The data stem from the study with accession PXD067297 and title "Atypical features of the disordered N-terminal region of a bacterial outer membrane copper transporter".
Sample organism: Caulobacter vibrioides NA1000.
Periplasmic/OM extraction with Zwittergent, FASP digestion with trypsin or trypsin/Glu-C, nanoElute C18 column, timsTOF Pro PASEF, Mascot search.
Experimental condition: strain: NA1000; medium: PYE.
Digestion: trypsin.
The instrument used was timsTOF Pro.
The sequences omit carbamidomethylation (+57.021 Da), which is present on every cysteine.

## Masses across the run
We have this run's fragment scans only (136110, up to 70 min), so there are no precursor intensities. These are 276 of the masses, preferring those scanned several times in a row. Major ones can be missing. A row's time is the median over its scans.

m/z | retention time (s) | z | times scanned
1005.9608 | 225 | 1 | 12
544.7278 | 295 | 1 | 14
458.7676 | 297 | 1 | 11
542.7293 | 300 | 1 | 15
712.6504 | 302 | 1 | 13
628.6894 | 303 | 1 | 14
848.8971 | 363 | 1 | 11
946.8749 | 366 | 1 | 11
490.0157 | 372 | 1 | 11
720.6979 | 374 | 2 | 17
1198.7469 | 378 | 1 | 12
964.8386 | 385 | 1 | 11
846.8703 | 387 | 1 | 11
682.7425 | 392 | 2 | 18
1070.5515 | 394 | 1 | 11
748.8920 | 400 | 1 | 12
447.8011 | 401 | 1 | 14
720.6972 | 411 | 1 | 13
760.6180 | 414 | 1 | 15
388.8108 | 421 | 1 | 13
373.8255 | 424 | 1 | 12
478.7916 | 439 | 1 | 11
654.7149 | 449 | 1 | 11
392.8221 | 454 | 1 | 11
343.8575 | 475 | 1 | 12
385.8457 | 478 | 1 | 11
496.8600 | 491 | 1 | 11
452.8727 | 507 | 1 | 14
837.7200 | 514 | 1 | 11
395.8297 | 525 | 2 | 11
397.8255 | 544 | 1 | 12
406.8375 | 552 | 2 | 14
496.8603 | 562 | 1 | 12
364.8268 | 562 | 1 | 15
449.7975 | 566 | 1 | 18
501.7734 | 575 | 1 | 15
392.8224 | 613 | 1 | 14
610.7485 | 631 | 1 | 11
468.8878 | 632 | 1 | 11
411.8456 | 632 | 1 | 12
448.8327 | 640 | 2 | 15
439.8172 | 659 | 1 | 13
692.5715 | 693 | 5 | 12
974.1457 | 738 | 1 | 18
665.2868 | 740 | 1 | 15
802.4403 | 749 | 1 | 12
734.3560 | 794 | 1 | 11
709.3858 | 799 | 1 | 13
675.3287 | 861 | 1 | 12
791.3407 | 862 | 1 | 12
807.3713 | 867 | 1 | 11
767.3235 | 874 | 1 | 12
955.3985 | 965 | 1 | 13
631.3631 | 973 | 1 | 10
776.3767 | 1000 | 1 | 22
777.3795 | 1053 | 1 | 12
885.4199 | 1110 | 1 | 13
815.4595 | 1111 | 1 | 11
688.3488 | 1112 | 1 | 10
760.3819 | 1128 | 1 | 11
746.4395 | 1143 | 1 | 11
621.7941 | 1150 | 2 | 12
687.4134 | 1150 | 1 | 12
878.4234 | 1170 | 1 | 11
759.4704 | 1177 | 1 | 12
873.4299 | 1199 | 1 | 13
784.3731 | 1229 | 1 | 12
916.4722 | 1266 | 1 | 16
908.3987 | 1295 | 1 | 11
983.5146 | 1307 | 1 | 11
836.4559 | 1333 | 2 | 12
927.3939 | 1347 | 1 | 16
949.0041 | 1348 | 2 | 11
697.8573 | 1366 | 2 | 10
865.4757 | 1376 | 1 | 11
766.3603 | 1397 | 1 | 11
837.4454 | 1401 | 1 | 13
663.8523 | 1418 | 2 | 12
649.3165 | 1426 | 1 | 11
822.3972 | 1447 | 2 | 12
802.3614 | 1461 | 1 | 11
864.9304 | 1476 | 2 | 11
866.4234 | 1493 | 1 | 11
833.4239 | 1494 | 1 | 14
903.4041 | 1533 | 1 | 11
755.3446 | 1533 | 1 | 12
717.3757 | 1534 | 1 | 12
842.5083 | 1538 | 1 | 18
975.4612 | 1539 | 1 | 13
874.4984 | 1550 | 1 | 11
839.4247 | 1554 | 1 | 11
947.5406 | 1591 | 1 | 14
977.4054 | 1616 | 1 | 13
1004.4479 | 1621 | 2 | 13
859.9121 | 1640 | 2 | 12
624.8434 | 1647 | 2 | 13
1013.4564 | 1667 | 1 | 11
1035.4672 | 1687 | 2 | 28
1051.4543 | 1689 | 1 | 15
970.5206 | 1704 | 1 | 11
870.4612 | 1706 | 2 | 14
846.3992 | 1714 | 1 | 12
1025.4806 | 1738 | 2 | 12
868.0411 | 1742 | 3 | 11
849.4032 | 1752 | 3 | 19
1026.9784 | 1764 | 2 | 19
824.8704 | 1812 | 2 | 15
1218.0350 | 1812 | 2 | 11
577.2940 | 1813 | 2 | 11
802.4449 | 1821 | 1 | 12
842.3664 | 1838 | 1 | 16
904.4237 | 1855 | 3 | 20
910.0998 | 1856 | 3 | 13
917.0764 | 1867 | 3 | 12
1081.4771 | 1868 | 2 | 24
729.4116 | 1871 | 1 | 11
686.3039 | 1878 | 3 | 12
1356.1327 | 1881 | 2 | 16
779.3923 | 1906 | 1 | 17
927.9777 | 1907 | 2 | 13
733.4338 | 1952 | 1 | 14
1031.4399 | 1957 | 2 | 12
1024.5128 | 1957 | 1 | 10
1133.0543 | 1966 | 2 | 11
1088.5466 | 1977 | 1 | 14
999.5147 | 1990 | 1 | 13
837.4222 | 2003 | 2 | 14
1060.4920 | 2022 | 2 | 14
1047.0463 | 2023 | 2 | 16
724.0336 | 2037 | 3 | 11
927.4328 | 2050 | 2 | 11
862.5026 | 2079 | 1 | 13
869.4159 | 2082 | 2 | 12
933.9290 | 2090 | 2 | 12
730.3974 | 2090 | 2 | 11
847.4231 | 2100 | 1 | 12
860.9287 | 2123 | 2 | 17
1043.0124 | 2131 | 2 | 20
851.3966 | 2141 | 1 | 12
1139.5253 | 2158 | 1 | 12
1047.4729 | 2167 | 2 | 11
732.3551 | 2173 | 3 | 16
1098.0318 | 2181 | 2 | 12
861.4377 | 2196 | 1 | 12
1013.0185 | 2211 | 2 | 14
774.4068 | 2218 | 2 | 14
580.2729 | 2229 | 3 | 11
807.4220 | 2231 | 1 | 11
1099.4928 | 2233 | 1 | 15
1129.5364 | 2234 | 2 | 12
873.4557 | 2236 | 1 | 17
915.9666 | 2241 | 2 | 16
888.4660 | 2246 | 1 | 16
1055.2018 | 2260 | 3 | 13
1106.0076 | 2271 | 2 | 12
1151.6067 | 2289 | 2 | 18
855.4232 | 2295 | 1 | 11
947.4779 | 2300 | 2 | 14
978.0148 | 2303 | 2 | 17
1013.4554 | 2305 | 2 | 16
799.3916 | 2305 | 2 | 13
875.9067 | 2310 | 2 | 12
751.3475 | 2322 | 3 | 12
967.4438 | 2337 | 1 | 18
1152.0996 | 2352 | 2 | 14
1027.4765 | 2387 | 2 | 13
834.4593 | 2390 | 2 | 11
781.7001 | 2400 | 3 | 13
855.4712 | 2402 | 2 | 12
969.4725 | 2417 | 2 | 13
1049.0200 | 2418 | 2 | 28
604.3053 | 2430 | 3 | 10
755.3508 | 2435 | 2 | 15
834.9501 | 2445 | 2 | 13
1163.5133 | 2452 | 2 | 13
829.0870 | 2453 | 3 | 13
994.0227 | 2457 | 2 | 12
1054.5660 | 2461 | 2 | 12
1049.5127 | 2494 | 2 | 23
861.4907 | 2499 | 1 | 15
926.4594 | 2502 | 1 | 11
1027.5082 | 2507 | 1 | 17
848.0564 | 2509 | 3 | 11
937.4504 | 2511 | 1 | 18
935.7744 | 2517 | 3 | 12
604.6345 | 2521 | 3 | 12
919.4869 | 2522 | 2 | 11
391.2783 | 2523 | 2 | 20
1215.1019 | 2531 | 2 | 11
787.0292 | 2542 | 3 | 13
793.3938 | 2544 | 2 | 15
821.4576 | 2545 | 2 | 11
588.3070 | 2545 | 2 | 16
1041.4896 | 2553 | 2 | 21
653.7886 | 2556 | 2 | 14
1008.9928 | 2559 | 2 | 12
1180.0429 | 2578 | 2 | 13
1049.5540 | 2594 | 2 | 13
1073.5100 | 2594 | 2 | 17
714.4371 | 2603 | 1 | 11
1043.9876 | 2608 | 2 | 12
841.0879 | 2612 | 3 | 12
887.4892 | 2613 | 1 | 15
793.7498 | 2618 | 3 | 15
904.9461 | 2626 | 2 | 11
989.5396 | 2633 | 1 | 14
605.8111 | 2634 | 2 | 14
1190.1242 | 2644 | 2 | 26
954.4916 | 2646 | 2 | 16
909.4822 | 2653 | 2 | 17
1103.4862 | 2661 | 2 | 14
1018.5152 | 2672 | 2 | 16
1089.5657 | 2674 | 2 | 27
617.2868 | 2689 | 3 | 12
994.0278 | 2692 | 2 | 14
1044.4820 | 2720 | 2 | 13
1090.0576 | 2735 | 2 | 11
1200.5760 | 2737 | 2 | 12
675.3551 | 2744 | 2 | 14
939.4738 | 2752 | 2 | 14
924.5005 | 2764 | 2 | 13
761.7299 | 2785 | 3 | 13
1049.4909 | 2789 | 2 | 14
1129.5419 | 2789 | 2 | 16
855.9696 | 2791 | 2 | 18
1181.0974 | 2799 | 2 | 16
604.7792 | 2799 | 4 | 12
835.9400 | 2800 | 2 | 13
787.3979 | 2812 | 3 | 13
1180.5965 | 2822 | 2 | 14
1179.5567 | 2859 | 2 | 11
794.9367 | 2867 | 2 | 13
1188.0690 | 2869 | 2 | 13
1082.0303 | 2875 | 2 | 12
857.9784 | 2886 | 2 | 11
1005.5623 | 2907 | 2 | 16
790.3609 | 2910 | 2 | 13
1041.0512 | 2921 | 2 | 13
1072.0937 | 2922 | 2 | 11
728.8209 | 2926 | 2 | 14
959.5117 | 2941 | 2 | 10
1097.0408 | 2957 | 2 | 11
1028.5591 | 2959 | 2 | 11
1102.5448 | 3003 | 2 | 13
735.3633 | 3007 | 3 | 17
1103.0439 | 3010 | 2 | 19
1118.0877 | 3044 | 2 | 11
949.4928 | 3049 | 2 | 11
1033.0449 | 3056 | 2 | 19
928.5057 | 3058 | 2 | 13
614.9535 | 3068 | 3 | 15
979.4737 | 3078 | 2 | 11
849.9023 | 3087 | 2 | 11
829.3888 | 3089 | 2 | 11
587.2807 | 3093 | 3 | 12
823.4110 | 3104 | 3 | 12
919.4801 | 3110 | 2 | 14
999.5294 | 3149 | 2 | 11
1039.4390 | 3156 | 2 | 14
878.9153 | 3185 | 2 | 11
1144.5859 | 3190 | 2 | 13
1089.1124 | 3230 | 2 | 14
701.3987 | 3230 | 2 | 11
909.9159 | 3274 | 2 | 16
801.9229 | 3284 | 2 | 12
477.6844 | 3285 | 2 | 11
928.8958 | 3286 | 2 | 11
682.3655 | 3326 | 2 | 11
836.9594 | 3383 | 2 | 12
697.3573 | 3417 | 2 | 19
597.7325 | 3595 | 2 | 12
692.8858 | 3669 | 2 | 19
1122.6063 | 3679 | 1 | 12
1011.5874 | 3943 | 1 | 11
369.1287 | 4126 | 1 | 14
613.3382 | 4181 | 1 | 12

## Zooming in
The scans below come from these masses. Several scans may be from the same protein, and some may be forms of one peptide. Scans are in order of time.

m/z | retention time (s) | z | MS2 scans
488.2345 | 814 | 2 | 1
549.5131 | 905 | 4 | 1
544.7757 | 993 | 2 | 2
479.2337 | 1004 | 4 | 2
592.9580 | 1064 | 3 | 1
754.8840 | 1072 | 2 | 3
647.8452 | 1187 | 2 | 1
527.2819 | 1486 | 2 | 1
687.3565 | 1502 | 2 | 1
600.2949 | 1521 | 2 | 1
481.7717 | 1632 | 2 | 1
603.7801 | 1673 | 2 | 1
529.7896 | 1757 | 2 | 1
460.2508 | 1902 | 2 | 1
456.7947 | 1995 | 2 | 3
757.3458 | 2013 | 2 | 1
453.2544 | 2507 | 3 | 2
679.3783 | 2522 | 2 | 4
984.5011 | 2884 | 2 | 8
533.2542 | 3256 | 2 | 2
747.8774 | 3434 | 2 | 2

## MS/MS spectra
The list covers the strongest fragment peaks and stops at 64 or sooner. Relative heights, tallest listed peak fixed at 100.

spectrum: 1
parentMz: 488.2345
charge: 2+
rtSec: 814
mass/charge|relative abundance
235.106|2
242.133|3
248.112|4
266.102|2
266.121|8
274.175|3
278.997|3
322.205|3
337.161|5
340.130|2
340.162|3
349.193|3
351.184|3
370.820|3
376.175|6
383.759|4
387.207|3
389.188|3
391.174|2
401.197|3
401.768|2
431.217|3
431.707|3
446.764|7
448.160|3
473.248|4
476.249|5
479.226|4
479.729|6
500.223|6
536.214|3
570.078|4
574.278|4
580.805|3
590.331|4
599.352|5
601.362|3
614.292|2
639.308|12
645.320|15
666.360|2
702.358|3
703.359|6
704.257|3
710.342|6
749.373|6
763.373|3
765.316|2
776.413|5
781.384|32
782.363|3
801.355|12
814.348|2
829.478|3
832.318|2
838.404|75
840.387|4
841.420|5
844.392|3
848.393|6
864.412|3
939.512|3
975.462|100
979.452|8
Assignment: HGAAYVSDR [0.99]
Fragment ions: 248.112 (b3-H2O), 266.121 (b3), 337.161 (b4), 476.249 (y4), 479.226 (p-H2O 2+), 479.729 (p-NH3 2+), 500.223 (b5), 639.308 (y5), 710.342 (y6), 763.373 (y7-H2O), 781.384 (y7), 801.355 (b8), 838.404 (y8), 975.462 (p)

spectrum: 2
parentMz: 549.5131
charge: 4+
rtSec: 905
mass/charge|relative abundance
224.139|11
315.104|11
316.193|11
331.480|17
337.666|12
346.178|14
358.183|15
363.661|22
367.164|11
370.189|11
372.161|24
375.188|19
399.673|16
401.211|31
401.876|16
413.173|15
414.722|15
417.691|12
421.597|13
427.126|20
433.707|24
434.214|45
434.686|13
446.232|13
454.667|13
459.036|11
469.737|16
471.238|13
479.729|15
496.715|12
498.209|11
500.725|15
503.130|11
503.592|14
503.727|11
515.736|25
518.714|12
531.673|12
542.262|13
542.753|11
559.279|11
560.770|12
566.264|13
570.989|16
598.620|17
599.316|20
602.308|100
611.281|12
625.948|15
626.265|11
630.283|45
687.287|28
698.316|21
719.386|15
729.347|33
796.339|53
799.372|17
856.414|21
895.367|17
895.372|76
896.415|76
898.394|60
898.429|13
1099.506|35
Assignment: AGHHM[+15.9949]HHAPPPIPTDHAAER [0.85]
Fragment ions: 331.480 (b9 3+), 401.876 (y11 3+), 446.232 (y4), 496.715 (b9 2+), 503.592 (y14 3+), 566.264 (y5-NH3), 602.308 (y11 2+), 687.287 (b6), 698.316 (y6), 799.372 (y7), 895.372 (b8), 896.415 (y8)

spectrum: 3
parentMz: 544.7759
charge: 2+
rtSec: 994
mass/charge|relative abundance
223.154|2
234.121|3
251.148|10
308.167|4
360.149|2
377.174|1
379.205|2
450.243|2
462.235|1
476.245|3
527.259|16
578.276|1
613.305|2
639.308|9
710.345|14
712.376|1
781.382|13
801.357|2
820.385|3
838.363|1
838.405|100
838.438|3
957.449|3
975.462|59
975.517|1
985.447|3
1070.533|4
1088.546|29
Compared with scan 1, the neutral mass is about 113.08 Da heavier. Shared peaks include that scan's y4, y5, y6, y7 and y8. Moved by the same mass: scan 1's b3 to 379.205 (b4 here), b4 to 450.243 (b5 here), b5 to 613.305 (b6 here).
Assignment: LHGAAYVSDR [0.99]
Fragment ions: 223.154 (a2), 251.148 (b2), 308.167 (b3), 360.149 (y3-NH3), 377.174 (y3), 379.205 (b4), 450.243 (b5), 476.245 (y4), 613.305 (b6), 639.308 (y5), 710.345 (y6), 712.376 (b7), 781.382 (y7), 820.385 (y8-H2O), 838.405 (y8), 957.449 (y9-H2O), 975.462 (y9), 1088.546 (p)

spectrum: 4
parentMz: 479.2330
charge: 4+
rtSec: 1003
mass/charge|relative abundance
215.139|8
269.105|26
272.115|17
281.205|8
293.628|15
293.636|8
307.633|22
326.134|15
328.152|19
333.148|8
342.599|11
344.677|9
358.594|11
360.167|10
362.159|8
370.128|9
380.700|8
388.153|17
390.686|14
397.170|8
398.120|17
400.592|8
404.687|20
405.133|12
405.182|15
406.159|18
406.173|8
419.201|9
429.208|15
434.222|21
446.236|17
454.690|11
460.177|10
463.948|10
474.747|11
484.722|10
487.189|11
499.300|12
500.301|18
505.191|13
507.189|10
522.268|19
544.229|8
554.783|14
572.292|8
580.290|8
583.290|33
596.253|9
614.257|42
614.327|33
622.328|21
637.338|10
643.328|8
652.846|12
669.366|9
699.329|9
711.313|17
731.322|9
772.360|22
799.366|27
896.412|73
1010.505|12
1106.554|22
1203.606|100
Relative to scan 2, this peptide measures about 281.12 Da lighter. Shared peaks include that scan's y4, y7 and y8. Shifted by that mass: that scan's b6 to 406.159 (b3 here), b8 to 614.257 (b5 here).
Assignment: HMHHAPPPIPTDHAAER [0.99]
Fragment ions: 269.105 (b2), 272.115 (b4 2+), 307.633 (b5 2+), 388.153 (b3-H2O), 404.687 (b7 2+), 406.159 (b3), 429.208 (y4-NH3), 434.222 (y12 3+), 446.236 (y4), 583.290 (y5), 596.253 (b5-H2O), 614.257 (b5), 711.313 (b6), 799.366 (y7), 896.412 (y8), 1106.554 (y10), 1203.606 (y11)

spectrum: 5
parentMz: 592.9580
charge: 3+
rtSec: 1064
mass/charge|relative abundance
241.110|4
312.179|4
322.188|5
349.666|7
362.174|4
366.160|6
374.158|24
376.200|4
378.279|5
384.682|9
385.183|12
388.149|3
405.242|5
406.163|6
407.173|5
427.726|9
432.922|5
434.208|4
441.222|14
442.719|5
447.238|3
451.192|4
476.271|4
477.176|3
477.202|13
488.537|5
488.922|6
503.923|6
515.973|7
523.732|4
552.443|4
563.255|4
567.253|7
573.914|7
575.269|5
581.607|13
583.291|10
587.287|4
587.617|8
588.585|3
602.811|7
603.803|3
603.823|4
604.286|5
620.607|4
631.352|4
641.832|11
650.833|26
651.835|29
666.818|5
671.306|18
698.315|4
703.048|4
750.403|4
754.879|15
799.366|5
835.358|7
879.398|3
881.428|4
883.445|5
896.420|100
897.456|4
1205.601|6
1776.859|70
Against scan 4, the neutral mass is about 137.05 Da lighter. Shared peaks include scan 4's y5, y7 and y8. Shifted by that mass: scan 4's b5 to 477.202 (b4 here).
Assignment: MHHAPPPIPTDHAAER [0.99]
Fragment ions: 241.110 (a2), 349.666 (y6 2+), 384.682 (b7 2+), 388.149 (b3-H2O), 406.163 (b3), 441.222 (b8 2+), 451.192 (int(PTDH)), 477.202 (b4), 583.291 (y5), 641.832 (y12-H2O 2+), 650.833 (y12 2+), 671.306 (b6), 698.315 (y6), 754.879 (y14 2+), 799.366 (y7), 879.398 (y8-NH3), 896.420 (y8), 1776.859 (p)

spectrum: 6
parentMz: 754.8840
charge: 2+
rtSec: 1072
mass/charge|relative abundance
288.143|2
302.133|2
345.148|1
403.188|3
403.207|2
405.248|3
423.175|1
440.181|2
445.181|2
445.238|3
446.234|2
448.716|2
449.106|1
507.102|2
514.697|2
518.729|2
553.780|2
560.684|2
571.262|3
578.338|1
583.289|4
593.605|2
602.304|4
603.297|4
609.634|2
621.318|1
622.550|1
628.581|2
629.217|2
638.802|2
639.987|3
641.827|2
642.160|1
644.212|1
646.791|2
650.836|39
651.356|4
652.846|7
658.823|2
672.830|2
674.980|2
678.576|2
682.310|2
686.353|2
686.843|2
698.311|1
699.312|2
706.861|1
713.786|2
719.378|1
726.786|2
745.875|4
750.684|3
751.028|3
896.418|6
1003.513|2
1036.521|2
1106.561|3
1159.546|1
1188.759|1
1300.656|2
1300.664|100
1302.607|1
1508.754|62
Compared with scan 5, the neutral mass is about 268.10 Da lighter. Recurring here: scan 5's y5, y6, y8 and y12 2+. Moved by the same mass: that scan's b6 to 403.207 (b4 here).
Assignment: HAPPPIPTDHAAER [0.99]
Fragment ions: 288.143 (b3-H2O), 403.207 (b4), 405.248 (int(PPPI)), 446.234 (y4), 448.716 (y8 2+), 553.780 (y10 2+), 583.289 (y5), 602.304 (y11 2+), 603.297 (b12 2+), 621.318 (int(PPIPTD)), 641.827 (y12-H2O 2+), 650.836 (y12 2+), 658.823 (b13-H2O 2+), 686.353 (y13 2+), 698.311 (y6), 745.875 (p-H2O 2+), 896.418 (y8), 1106.561 (y10), 1300.664 (y12), 1508.754 (p)

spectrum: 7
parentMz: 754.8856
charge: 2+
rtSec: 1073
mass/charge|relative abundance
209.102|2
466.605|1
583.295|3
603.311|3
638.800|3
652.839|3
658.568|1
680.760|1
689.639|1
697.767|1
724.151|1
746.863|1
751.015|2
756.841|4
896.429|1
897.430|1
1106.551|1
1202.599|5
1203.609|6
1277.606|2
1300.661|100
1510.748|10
Same precursor as scan 6 and at about the same time. The peaks in common include scan 6's b12 2+, y5, y8, y10 and y12.
Assignment: HAPPPIPTDHAAER [0.90]
Fragment ions: 209.102 (b2), 583.295 (y5), 603.311 (b12 2+), 896.429 (y8), 1106.551 (y10), 1203.609 (y11), 1300.661 (y12)

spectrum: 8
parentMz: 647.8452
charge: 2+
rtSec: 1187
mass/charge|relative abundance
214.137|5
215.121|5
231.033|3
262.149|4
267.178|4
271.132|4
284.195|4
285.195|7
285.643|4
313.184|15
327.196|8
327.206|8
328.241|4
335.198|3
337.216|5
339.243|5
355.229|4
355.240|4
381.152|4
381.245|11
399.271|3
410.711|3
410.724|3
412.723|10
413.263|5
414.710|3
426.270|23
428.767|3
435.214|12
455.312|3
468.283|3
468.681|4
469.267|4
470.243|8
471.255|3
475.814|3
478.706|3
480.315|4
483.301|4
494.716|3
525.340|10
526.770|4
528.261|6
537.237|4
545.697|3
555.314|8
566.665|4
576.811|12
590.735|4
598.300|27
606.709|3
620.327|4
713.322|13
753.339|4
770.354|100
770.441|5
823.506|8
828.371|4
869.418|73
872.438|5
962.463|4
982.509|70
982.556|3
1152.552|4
Assignment: AAAVLVGDGAHASR [0.99]
Fragment ions: 262.149 (y2), 284.195 (int(AVL)), 313.184 (b4), 381.152 (int(DGAH)), 426.270 (b5), 435.214 (y9 2+), 470.243 (y4), 525.340 (b6), 576.811 (y12 2+), 598.300 (y6), 713.322 (y7), 753.339 (y8-NH3), 770.354 (y8), 869.418 (y9), 982.509 (y10)

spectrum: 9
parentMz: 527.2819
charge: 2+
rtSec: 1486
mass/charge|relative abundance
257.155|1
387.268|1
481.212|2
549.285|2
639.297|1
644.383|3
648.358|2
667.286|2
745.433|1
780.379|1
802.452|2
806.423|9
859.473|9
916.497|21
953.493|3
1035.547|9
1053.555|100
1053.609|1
Assignment: HGGGTAWIVR [0.99]
Fragment ions: 257.155 (y2-NH3), 387.268 (y3), 481.212 (b6), 639.297 (a7), 644.383 (y5), 667.286 (b7), 745.433 (y6), 780.379 (b8), 802.452 (y7), 859.473 (y8), 916.497 (y9), 1053.555 (p)

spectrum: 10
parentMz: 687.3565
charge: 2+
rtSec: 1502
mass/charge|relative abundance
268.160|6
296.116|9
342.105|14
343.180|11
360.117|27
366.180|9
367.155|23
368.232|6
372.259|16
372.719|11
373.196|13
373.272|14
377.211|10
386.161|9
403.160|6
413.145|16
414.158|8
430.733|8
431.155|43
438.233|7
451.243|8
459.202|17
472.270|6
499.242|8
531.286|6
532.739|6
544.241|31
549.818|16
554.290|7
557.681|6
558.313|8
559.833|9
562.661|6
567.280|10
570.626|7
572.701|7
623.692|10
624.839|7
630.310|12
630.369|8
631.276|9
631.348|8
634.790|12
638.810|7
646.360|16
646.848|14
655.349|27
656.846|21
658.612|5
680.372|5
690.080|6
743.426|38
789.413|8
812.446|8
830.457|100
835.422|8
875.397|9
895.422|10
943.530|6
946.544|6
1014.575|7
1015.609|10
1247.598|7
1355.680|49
Assignment: [-17.0265]-QM[+15.9949]TALSIEEKPK [0.98]
Fragment ions: 342.105 (b3-H2O), 360.117 (b3), 372.259 (y3), 403.160 (a4), 413.145 (b4-H2O), 431.155 (b4), 459.202 (int(SIEE)), 472.270 (y8 2+), 544.241 (b5), 558.313 (y10 2+), 631.276 (b6), 655.349 (p-CH4SO 2+), 743.426 (y6), 812.446 (y7-H2O), 830.457 (y7), 943.530 (y8), 1014.575 (y9)

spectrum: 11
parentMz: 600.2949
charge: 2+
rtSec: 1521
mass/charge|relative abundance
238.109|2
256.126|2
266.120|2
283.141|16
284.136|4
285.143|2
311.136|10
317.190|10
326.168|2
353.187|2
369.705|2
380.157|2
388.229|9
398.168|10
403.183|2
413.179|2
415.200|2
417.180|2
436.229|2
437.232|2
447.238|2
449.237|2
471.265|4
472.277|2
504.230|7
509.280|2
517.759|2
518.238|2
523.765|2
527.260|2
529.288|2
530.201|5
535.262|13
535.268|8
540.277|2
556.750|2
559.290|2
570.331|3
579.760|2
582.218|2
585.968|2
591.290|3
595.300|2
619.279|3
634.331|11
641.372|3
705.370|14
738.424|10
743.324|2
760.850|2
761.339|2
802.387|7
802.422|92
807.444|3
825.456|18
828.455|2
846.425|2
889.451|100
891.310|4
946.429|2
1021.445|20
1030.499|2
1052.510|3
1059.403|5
Assignment: FYSPAVM[+15.9949]AAAR [0.99]
Fragment ions: 256.126 (int(SPA)), 283.141 (a2), 311.136 (b2), 317.190 (y3), 353.187 (y7 2+), 380.157 (b3-H2O), 388.229 (y4), 398.168 (b3), 415.200 (int(PAVM[+15.9949])), 436.229 (y9-H2O 2+), 471.265 (y5-CH4SO), 517.759 (y10-H2O 2+), 518.238 (y5-NH3), 535.268 (y5), 570.331 (y6-CH4SO), 591.290 (p-H2O 2+), 634.331 (y6), 641.372 (y7-CH4SO), 705.370 (y7), 738.424 (y8-CH4SO), 802.422 (y8), 825.456 (y9-CH4SO), 889.451 (y9), 1052.510 (y10)

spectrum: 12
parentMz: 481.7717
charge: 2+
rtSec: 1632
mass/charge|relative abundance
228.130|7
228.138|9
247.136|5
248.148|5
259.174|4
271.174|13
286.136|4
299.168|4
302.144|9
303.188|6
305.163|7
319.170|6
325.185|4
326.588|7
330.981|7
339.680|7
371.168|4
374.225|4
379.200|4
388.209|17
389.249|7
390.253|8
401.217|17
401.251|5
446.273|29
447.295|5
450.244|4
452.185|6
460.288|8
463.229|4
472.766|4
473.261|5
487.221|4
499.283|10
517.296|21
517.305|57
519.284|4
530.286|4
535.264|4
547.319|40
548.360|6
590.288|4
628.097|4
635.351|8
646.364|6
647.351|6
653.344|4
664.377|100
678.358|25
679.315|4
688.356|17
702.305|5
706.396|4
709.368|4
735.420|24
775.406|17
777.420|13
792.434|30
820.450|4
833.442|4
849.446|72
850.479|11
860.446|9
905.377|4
Assignment: LGGAFATVAR [0.99]
Fragment ions: 228.138 (b3), 271.174 (a4), 299.168 (b4), 388.209 (y8-NH3 2+), 446.273 (y4), 472.766 (p-H2O 2+), 473.261 (p-NH3 2+), 517.305 (y5), 646.364 (y6-H2O), 647.351 (y6-NH3), 664.377 (y6), 735.420 (y7), 775.406 (y8-NH3), 792.434 (y8), 849.446 (y9)

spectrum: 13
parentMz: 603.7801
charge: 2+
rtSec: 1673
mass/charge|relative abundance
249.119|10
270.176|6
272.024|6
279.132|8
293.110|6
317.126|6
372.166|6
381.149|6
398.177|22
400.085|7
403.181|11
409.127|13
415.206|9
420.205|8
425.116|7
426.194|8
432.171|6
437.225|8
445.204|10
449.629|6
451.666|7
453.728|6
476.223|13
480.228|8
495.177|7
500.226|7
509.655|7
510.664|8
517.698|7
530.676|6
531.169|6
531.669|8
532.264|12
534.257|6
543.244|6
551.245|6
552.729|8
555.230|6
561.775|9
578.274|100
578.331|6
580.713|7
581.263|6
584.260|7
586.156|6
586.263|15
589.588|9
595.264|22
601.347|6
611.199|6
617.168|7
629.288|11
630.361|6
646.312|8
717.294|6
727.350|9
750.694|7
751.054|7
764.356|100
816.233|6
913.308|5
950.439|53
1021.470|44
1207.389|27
Assignment: GQAWWGTDASK [0.99]
Fragment ions: 403.181 (y4-NH3), 420.205 (y4), 578.274 (y6), 595.264 (p-NH3 2+), 629.288 (b5), 764.356 (y7), 950.439 (y8), 1021.470 (y9)

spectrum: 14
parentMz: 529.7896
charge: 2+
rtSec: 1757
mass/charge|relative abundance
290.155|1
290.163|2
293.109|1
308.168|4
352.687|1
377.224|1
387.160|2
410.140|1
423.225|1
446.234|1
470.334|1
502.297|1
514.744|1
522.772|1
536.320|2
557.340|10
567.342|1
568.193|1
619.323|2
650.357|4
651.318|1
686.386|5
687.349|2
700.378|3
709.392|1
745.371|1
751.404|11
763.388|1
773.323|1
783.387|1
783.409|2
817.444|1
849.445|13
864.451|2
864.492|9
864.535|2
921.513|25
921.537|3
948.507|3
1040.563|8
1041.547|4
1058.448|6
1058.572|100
Assignment: HGITNLFTR [0.99]
Fragment ions: 290.163 (b3-H2O), 308.168 (b3), 423.225 (y3), 536.320 (y4), 619.323 (b6-NH3), 650.357 (y5), 751.404 (y6), 783.409 (b7), 864.492 (y7), 921.513 (y8), 1058.572 (p)

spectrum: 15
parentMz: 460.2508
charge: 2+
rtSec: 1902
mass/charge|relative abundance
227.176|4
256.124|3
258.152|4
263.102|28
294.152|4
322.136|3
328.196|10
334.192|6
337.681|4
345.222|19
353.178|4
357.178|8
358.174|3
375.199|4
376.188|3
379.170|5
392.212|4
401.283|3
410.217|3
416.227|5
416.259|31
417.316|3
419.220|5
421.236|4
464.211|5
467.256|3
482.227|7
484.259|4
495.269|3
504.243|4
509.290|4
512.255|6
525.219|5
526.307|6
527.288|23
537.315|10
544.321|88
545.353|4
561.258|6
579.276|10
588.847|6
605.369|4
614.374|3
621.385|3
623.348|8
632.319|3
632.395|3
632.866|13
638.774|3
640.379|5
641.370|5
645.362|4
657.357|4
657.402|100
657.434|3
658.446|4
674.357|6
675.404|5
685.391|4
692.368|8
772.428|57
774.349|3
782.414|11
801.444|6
Assignment: FDLQAGLR [0.99]
Fragment ions: 263.102 (b2), 328.196 (y3-NH3), 345.222 (y3), 357.178 (int(DLQ)), 358.174 (b3-H2O), 376.188 (b3), 416.259 (y4), 504.243 (b4), 527.288 (y5-NH3), 544.321 (y5), 640.379 (y6-NH3), 657.402 (y6), 772.428 (y7)

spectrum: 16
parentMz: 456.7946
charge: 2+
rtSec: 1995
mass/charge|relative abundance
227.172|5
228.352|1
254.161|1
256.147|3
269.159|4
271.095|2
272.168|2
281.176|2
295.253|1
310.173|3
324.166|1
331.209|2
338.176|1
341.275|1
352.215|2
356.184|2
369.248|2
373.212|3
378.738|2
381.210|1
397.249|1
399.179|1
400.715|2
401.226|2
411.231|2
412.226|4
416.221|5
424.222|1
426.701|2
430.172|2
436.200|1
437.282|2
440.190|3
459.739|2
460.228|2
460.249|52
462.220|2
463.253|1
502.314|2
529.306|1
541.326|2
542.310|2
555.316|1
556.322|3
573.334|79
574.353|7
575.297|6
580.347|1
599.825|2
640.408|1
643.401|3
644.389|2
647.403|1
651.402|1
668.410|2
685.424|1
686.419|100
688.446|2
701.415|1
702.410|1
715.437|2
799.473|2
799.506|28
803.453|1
Assignment: ILIISTPR [0.99]
Fragment ions: 227.172 (b2), 254.161 (y2-H2O), 272.168 (y2), 356.184 (y3-NH3), 373.212 (y3), 460.249 (y4), 555.316 (y5-H2O), 573.334 (y5), 668.410 (y6-H2O), 686.419 (y6), 799.506 (y7)

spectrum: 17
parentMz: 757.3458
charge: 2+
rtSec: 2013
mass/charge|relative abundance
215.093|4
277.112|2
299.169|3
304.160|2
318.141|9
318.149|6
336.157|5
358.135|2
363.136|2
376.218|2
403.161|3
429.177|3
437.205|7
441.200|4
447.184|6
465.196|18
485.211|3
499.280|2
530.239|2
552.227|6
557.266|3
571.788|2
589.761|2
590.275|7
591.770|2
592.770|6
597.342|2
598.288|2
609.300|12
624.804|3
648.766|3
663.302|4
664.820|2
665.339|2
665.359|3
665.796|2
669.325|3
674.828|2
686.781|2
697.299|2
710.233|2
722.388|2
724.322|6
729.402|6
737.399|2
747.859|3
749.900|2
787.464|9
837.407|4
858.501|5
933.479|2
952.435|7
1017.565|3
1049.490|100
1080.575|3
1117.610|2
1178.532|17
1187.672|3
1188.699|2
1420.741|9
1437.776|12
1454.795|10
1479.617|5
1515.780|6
Assignment: STFEPDLDAYAER [0.99]
Fragment ions: 304.160 (y2), 318.149 (b3-H2O), 336.157 (b3), 437.205 (a4), 441.200 (int(PDLD)), 447.184 (b4-H2O), 465.196 (b4), 589.761 (y10 2+), 609.300 (y5), 663.302 (y11 2+), 724.322 (y6), 837.407 (y7), 952.435 (y8), 1049.490 (y9), 1178.532 (y10)

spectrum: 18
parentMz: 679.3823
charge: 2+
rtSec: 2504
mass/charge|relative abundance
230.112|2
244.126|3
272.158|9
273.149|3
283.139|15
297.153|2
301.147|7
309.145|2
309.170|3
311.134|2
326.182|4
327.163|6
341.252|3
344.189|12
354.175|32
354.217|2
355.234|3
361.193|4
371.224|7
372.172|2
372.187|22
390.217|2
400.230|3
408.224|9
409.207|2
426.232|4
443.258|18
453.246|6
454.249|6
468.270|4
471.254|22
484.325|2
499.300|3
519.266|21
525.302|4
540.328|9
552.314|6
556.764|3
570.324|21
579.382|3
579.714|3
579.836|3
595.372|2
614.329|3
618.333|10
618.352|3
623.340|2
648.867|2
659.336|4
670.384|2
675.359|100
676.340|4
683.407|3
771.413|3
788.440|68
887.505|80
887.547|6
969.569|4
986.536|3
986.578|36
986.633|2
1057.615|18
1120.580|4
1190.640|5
Assignment: AGATAVVIGVSAWR [0.99]
Fragment ions: 230.112 (int(GAT)), 272.158 (int(TAV)), 283.139 (b4-H2O), 301.147 (b4), 354.175 (b5-H2O), 361.193 (y2), 372.187 (b5), 443.258 (a6), 453.246 (b6-H2O), 471.254 (b6), 519.266 (y4), 552.314 (b7-H2O), 570.324 (b7), 579.836 (y11 2+), 618.333 (y5), 670.384 (p-H2O 2+), 675.359 (y6), 683.407 (b8), 771.413 (y7-NH3), 788.440 (y7), 887.505 (y8), 986.578 (y9), 1057.615 (y10)

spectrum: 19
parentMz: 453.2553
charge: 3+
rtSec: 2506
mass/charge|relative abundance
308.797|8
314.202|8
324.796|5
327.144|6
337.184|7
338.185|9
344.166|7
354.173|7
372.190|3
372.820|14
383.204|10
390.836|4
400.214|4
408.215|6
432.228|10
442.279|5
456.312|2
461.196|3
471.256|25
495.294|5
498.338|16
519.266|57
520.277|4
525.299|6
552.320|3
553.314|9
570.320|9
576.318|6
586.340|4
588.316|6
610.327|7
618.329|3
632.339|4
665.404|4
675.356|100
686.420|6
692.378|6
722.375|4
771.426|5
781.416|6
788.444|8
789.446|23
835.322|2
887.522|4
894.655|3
The same neutral mass as scan 18, at another charge and at about the same time. Shared peaks include that scan's b5, b6, b7, y4, y5, y6, y7 and y8.
Assignment: AGATAVVIGVSAWR [0.99]
Fragment ions: 338.185 (y6 2+), 344.166 (y2-NH3), 354.173 (b5-H2O), 372.190 (b5), 432.228 (y3), 471.256 (b6), 519.266 (y4), 552.320 (b7-H2O), 570.320 (b7), 618.329 (y5), 665.404 (b8-H2O), 675.356 (y6), 771.426 (y7-NH3), 788.444 (y7), 887.522 (y8)

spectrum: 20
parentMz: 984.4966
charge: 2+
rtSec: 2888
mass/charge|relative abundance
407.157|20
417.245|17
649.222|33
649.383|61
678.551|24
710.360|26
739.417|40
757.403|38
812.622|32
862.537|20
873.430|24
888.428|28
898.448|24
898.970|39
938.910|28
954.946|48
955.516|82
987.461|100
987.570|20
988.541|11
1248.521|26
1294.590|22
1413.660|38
Assignment: unidentified

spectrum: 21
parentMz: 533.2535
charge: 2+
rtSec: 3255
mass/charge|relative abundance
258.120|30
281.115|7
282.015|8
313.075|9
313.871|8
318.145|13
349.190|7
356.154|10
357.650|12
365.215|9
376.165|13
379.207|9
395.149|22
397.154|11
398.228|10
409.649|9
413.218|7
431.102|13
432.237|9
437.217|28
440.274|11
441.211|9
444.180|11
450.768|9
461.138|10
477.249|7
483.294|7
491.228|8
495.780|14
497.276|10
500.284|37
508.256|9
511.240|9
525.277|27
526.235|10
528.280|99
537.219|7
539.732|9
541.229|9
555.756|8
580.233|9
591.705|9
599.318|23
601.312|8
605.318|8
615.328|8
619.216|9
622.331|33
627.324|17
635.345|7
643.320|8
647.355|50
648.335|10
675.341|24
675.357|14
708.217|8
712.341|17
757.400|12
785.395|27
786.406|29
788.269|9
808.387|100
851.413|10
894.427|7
Assignment: AWPIGPYFD [0.90]
Fragment ions: 258.120 (b2), 281.115 (y2), 318.145 (int(GPY)), 365.215 (int(PIGP)), 444.180 (y3), 525.277 (b5), 528.280 (int(PIGPY)), 541.229 (y4), 580.233 (y5-H2O), 622.331 (b6), 757.400 (a7), 785.395 (b7), 808.387 (y7)

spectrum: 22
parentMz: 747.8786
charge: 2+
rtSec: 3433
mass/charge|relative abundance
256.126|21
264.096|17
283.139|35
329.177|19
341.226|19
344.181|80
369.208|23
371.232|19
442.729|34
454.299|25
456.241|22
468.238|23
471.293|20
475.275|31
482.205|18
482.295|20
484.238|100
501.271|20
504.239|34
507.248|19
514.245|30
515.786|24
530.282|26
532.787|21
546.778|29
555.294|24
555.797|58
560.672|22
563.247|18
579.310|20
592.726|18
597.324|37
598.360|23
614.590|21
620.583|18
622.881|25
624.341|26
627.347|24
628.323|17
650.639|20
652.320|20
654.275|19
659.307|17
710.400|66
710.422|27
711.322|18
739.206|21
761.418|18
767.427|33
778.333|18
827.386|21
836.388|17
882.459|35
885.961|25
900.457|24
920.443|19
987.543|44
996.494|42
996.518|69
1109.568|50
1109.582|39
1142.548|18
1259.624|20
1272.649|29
Assignment: DPSALILGDNIYFG [0.98]
Fragment ions: 456.241 (a5), 482.295 (int(PSALI)), 484.238 (b5), 579.310 (b6-H2O), 597.324 (b6), 710.400 (b7), 767.427 (b8), 882.459 (b9), 996.494 (b10), 1109.582 (b11), 1272.649 (b12)

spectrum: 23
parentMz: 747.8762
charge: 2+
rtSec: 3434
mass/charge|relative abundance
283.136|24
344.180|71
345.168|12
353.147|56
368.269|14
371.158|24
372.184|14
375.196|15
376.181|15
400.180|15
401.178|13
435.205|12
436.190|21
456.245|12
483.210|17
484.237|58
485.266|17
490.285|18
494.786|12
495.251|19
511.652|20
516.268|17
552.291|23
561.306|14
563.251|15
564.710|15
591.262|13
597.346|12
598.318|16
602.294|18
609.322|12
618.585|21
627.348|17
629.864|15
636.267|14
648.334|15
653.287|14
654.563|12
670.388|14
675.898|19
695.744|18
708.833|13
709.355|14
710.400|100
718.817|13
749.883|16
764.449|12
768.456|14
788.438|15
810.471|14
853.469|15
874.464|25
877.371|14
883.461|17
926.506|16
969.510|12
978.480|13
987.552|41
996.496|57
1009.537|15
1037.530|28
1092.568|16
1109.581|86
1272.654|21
Same precursor as scan 22 and at about the same time. The peaks in common include scan 22's b5, b7, b10, b11 and b12.
Assignment: DPSALILGDNIYFG [0.65]
Fragment ions: 353.147 (b4-H2O), 371.158 (b4), 400.180 (int(LGDN)), 456.245 (a5), 484.237 (b5), 710.400 (b7), 978.480 (b10-H2O), 996.496 (b10), 1092.568 (b11-NH3), 1109.581 (b11), 1272.654 (b12)

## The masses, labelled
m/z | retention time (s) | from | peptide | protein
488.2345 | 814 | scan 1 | HGAAYVSDR | Copper resistance protein B (A0A0H3C699)
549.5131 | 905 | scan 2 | AGHHM[+15.9949]HHAPPPIPTDHAAER | Copper resistance protein B (A0A0H3C699)
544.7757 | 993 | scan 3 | LHGAAYVSDR | Copper resistance protein B (A0A0H3C699)
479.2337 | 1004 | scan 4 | HMHHAPPPIPTDHAAER | Copper resistance protein B (A0A0H3C699)
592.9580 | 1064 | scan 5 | MHHAPPPIPTDHAAER | Copper resistance protein B (A0A0H3C699)
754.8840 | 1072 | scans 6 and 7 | HAPPPIPTDHAAER | Copper resistance protein B (A0A0H3C699)
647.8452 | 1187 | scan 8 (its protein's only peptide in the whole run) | AAAVLVGDGAHASR | von Willebrand factor type A domain protein (A0A0H3CDF5) (rests on one peptide)
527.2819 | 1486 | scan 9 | HGGGTAWIVR | Copper resistance protein B (A0A0H3C699)
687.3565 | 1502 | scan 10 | [-17.0265]-QM[+15.9949]TALSIEEKPK | Glucose-1-phosphate thymidylyltransferase (A0A0H3C7C7)
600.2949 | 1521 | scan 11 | FYSPAVM[+15.9949]AAAR | Copper resistance protein B (A0A0H3C699)
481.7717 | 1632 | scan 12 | LGGAFATVAR | DUF1491 domain-containing protein (A0A0H3C766)
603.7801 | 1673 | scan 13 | GQAWWGTDASK | Copper resistance protein B (A0A0H3C699)
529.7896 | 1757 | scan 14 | HGITNLFTR | Glucose-1-phosphate thymidylyltransferase (A0A0H3C7C7)
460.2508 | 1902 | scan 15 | FDLQAGLR | Copper resistance protein B (A0A0H3C699)
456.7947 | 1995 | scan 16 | ILIISTPR | Glucose-1-phosphate thymidylyltransferase (A0A0H3C7C7)
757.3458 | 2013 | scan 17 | STFEPDLDAYAER | DUF1491 domain-containing protein (A0A0H3C766)
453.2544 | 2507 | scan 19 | AGATAVVIGVSAWR | Copper resistance protein B (A0A0H3C699)
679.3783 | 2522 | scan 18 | AGATAVVIGVSAWR | Copper resistance protein B (A0A0H3C699)
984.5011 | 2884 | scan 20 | unlabelled | -
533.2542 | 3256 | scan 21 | AWPIGPYFD | Copper resistance protein B (A0A0H3C699)
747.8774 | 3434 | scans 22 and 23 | DPSALILGDNIYFG | Glucose-1-phosphate thymidylyltransferase (A0A0H3C7C7)

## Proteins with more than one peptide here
- Scans 1, 2, 3, 4, 5, 6, 7, 9, 11, 13, 15, 18, 19 and 21: 12 peptides of Copper resistance protein B (CCNA_01016, A0A0H3C699). These scans cover residues 68-98, 105-114, 133-143, 168-182, 207-216 and 289-302 of its 302 residues.
- Scans 10, 14, 16 and 22: 4 peptides of Glucose-1-phosphate thymidylyltransferase (CCNA_01199, A0A0H3C7C7). These scans cover residues 49-56, 100-122 and 151-162 of its 289 residues. Scan 23 may belong here too.
- Scans 12 and 17: 2 peptides of DUF1491 domain-containing protein (CCNA_01118, A0A0H3C766). These scans cover residues 18-27 and 69-81 of its 109 residues.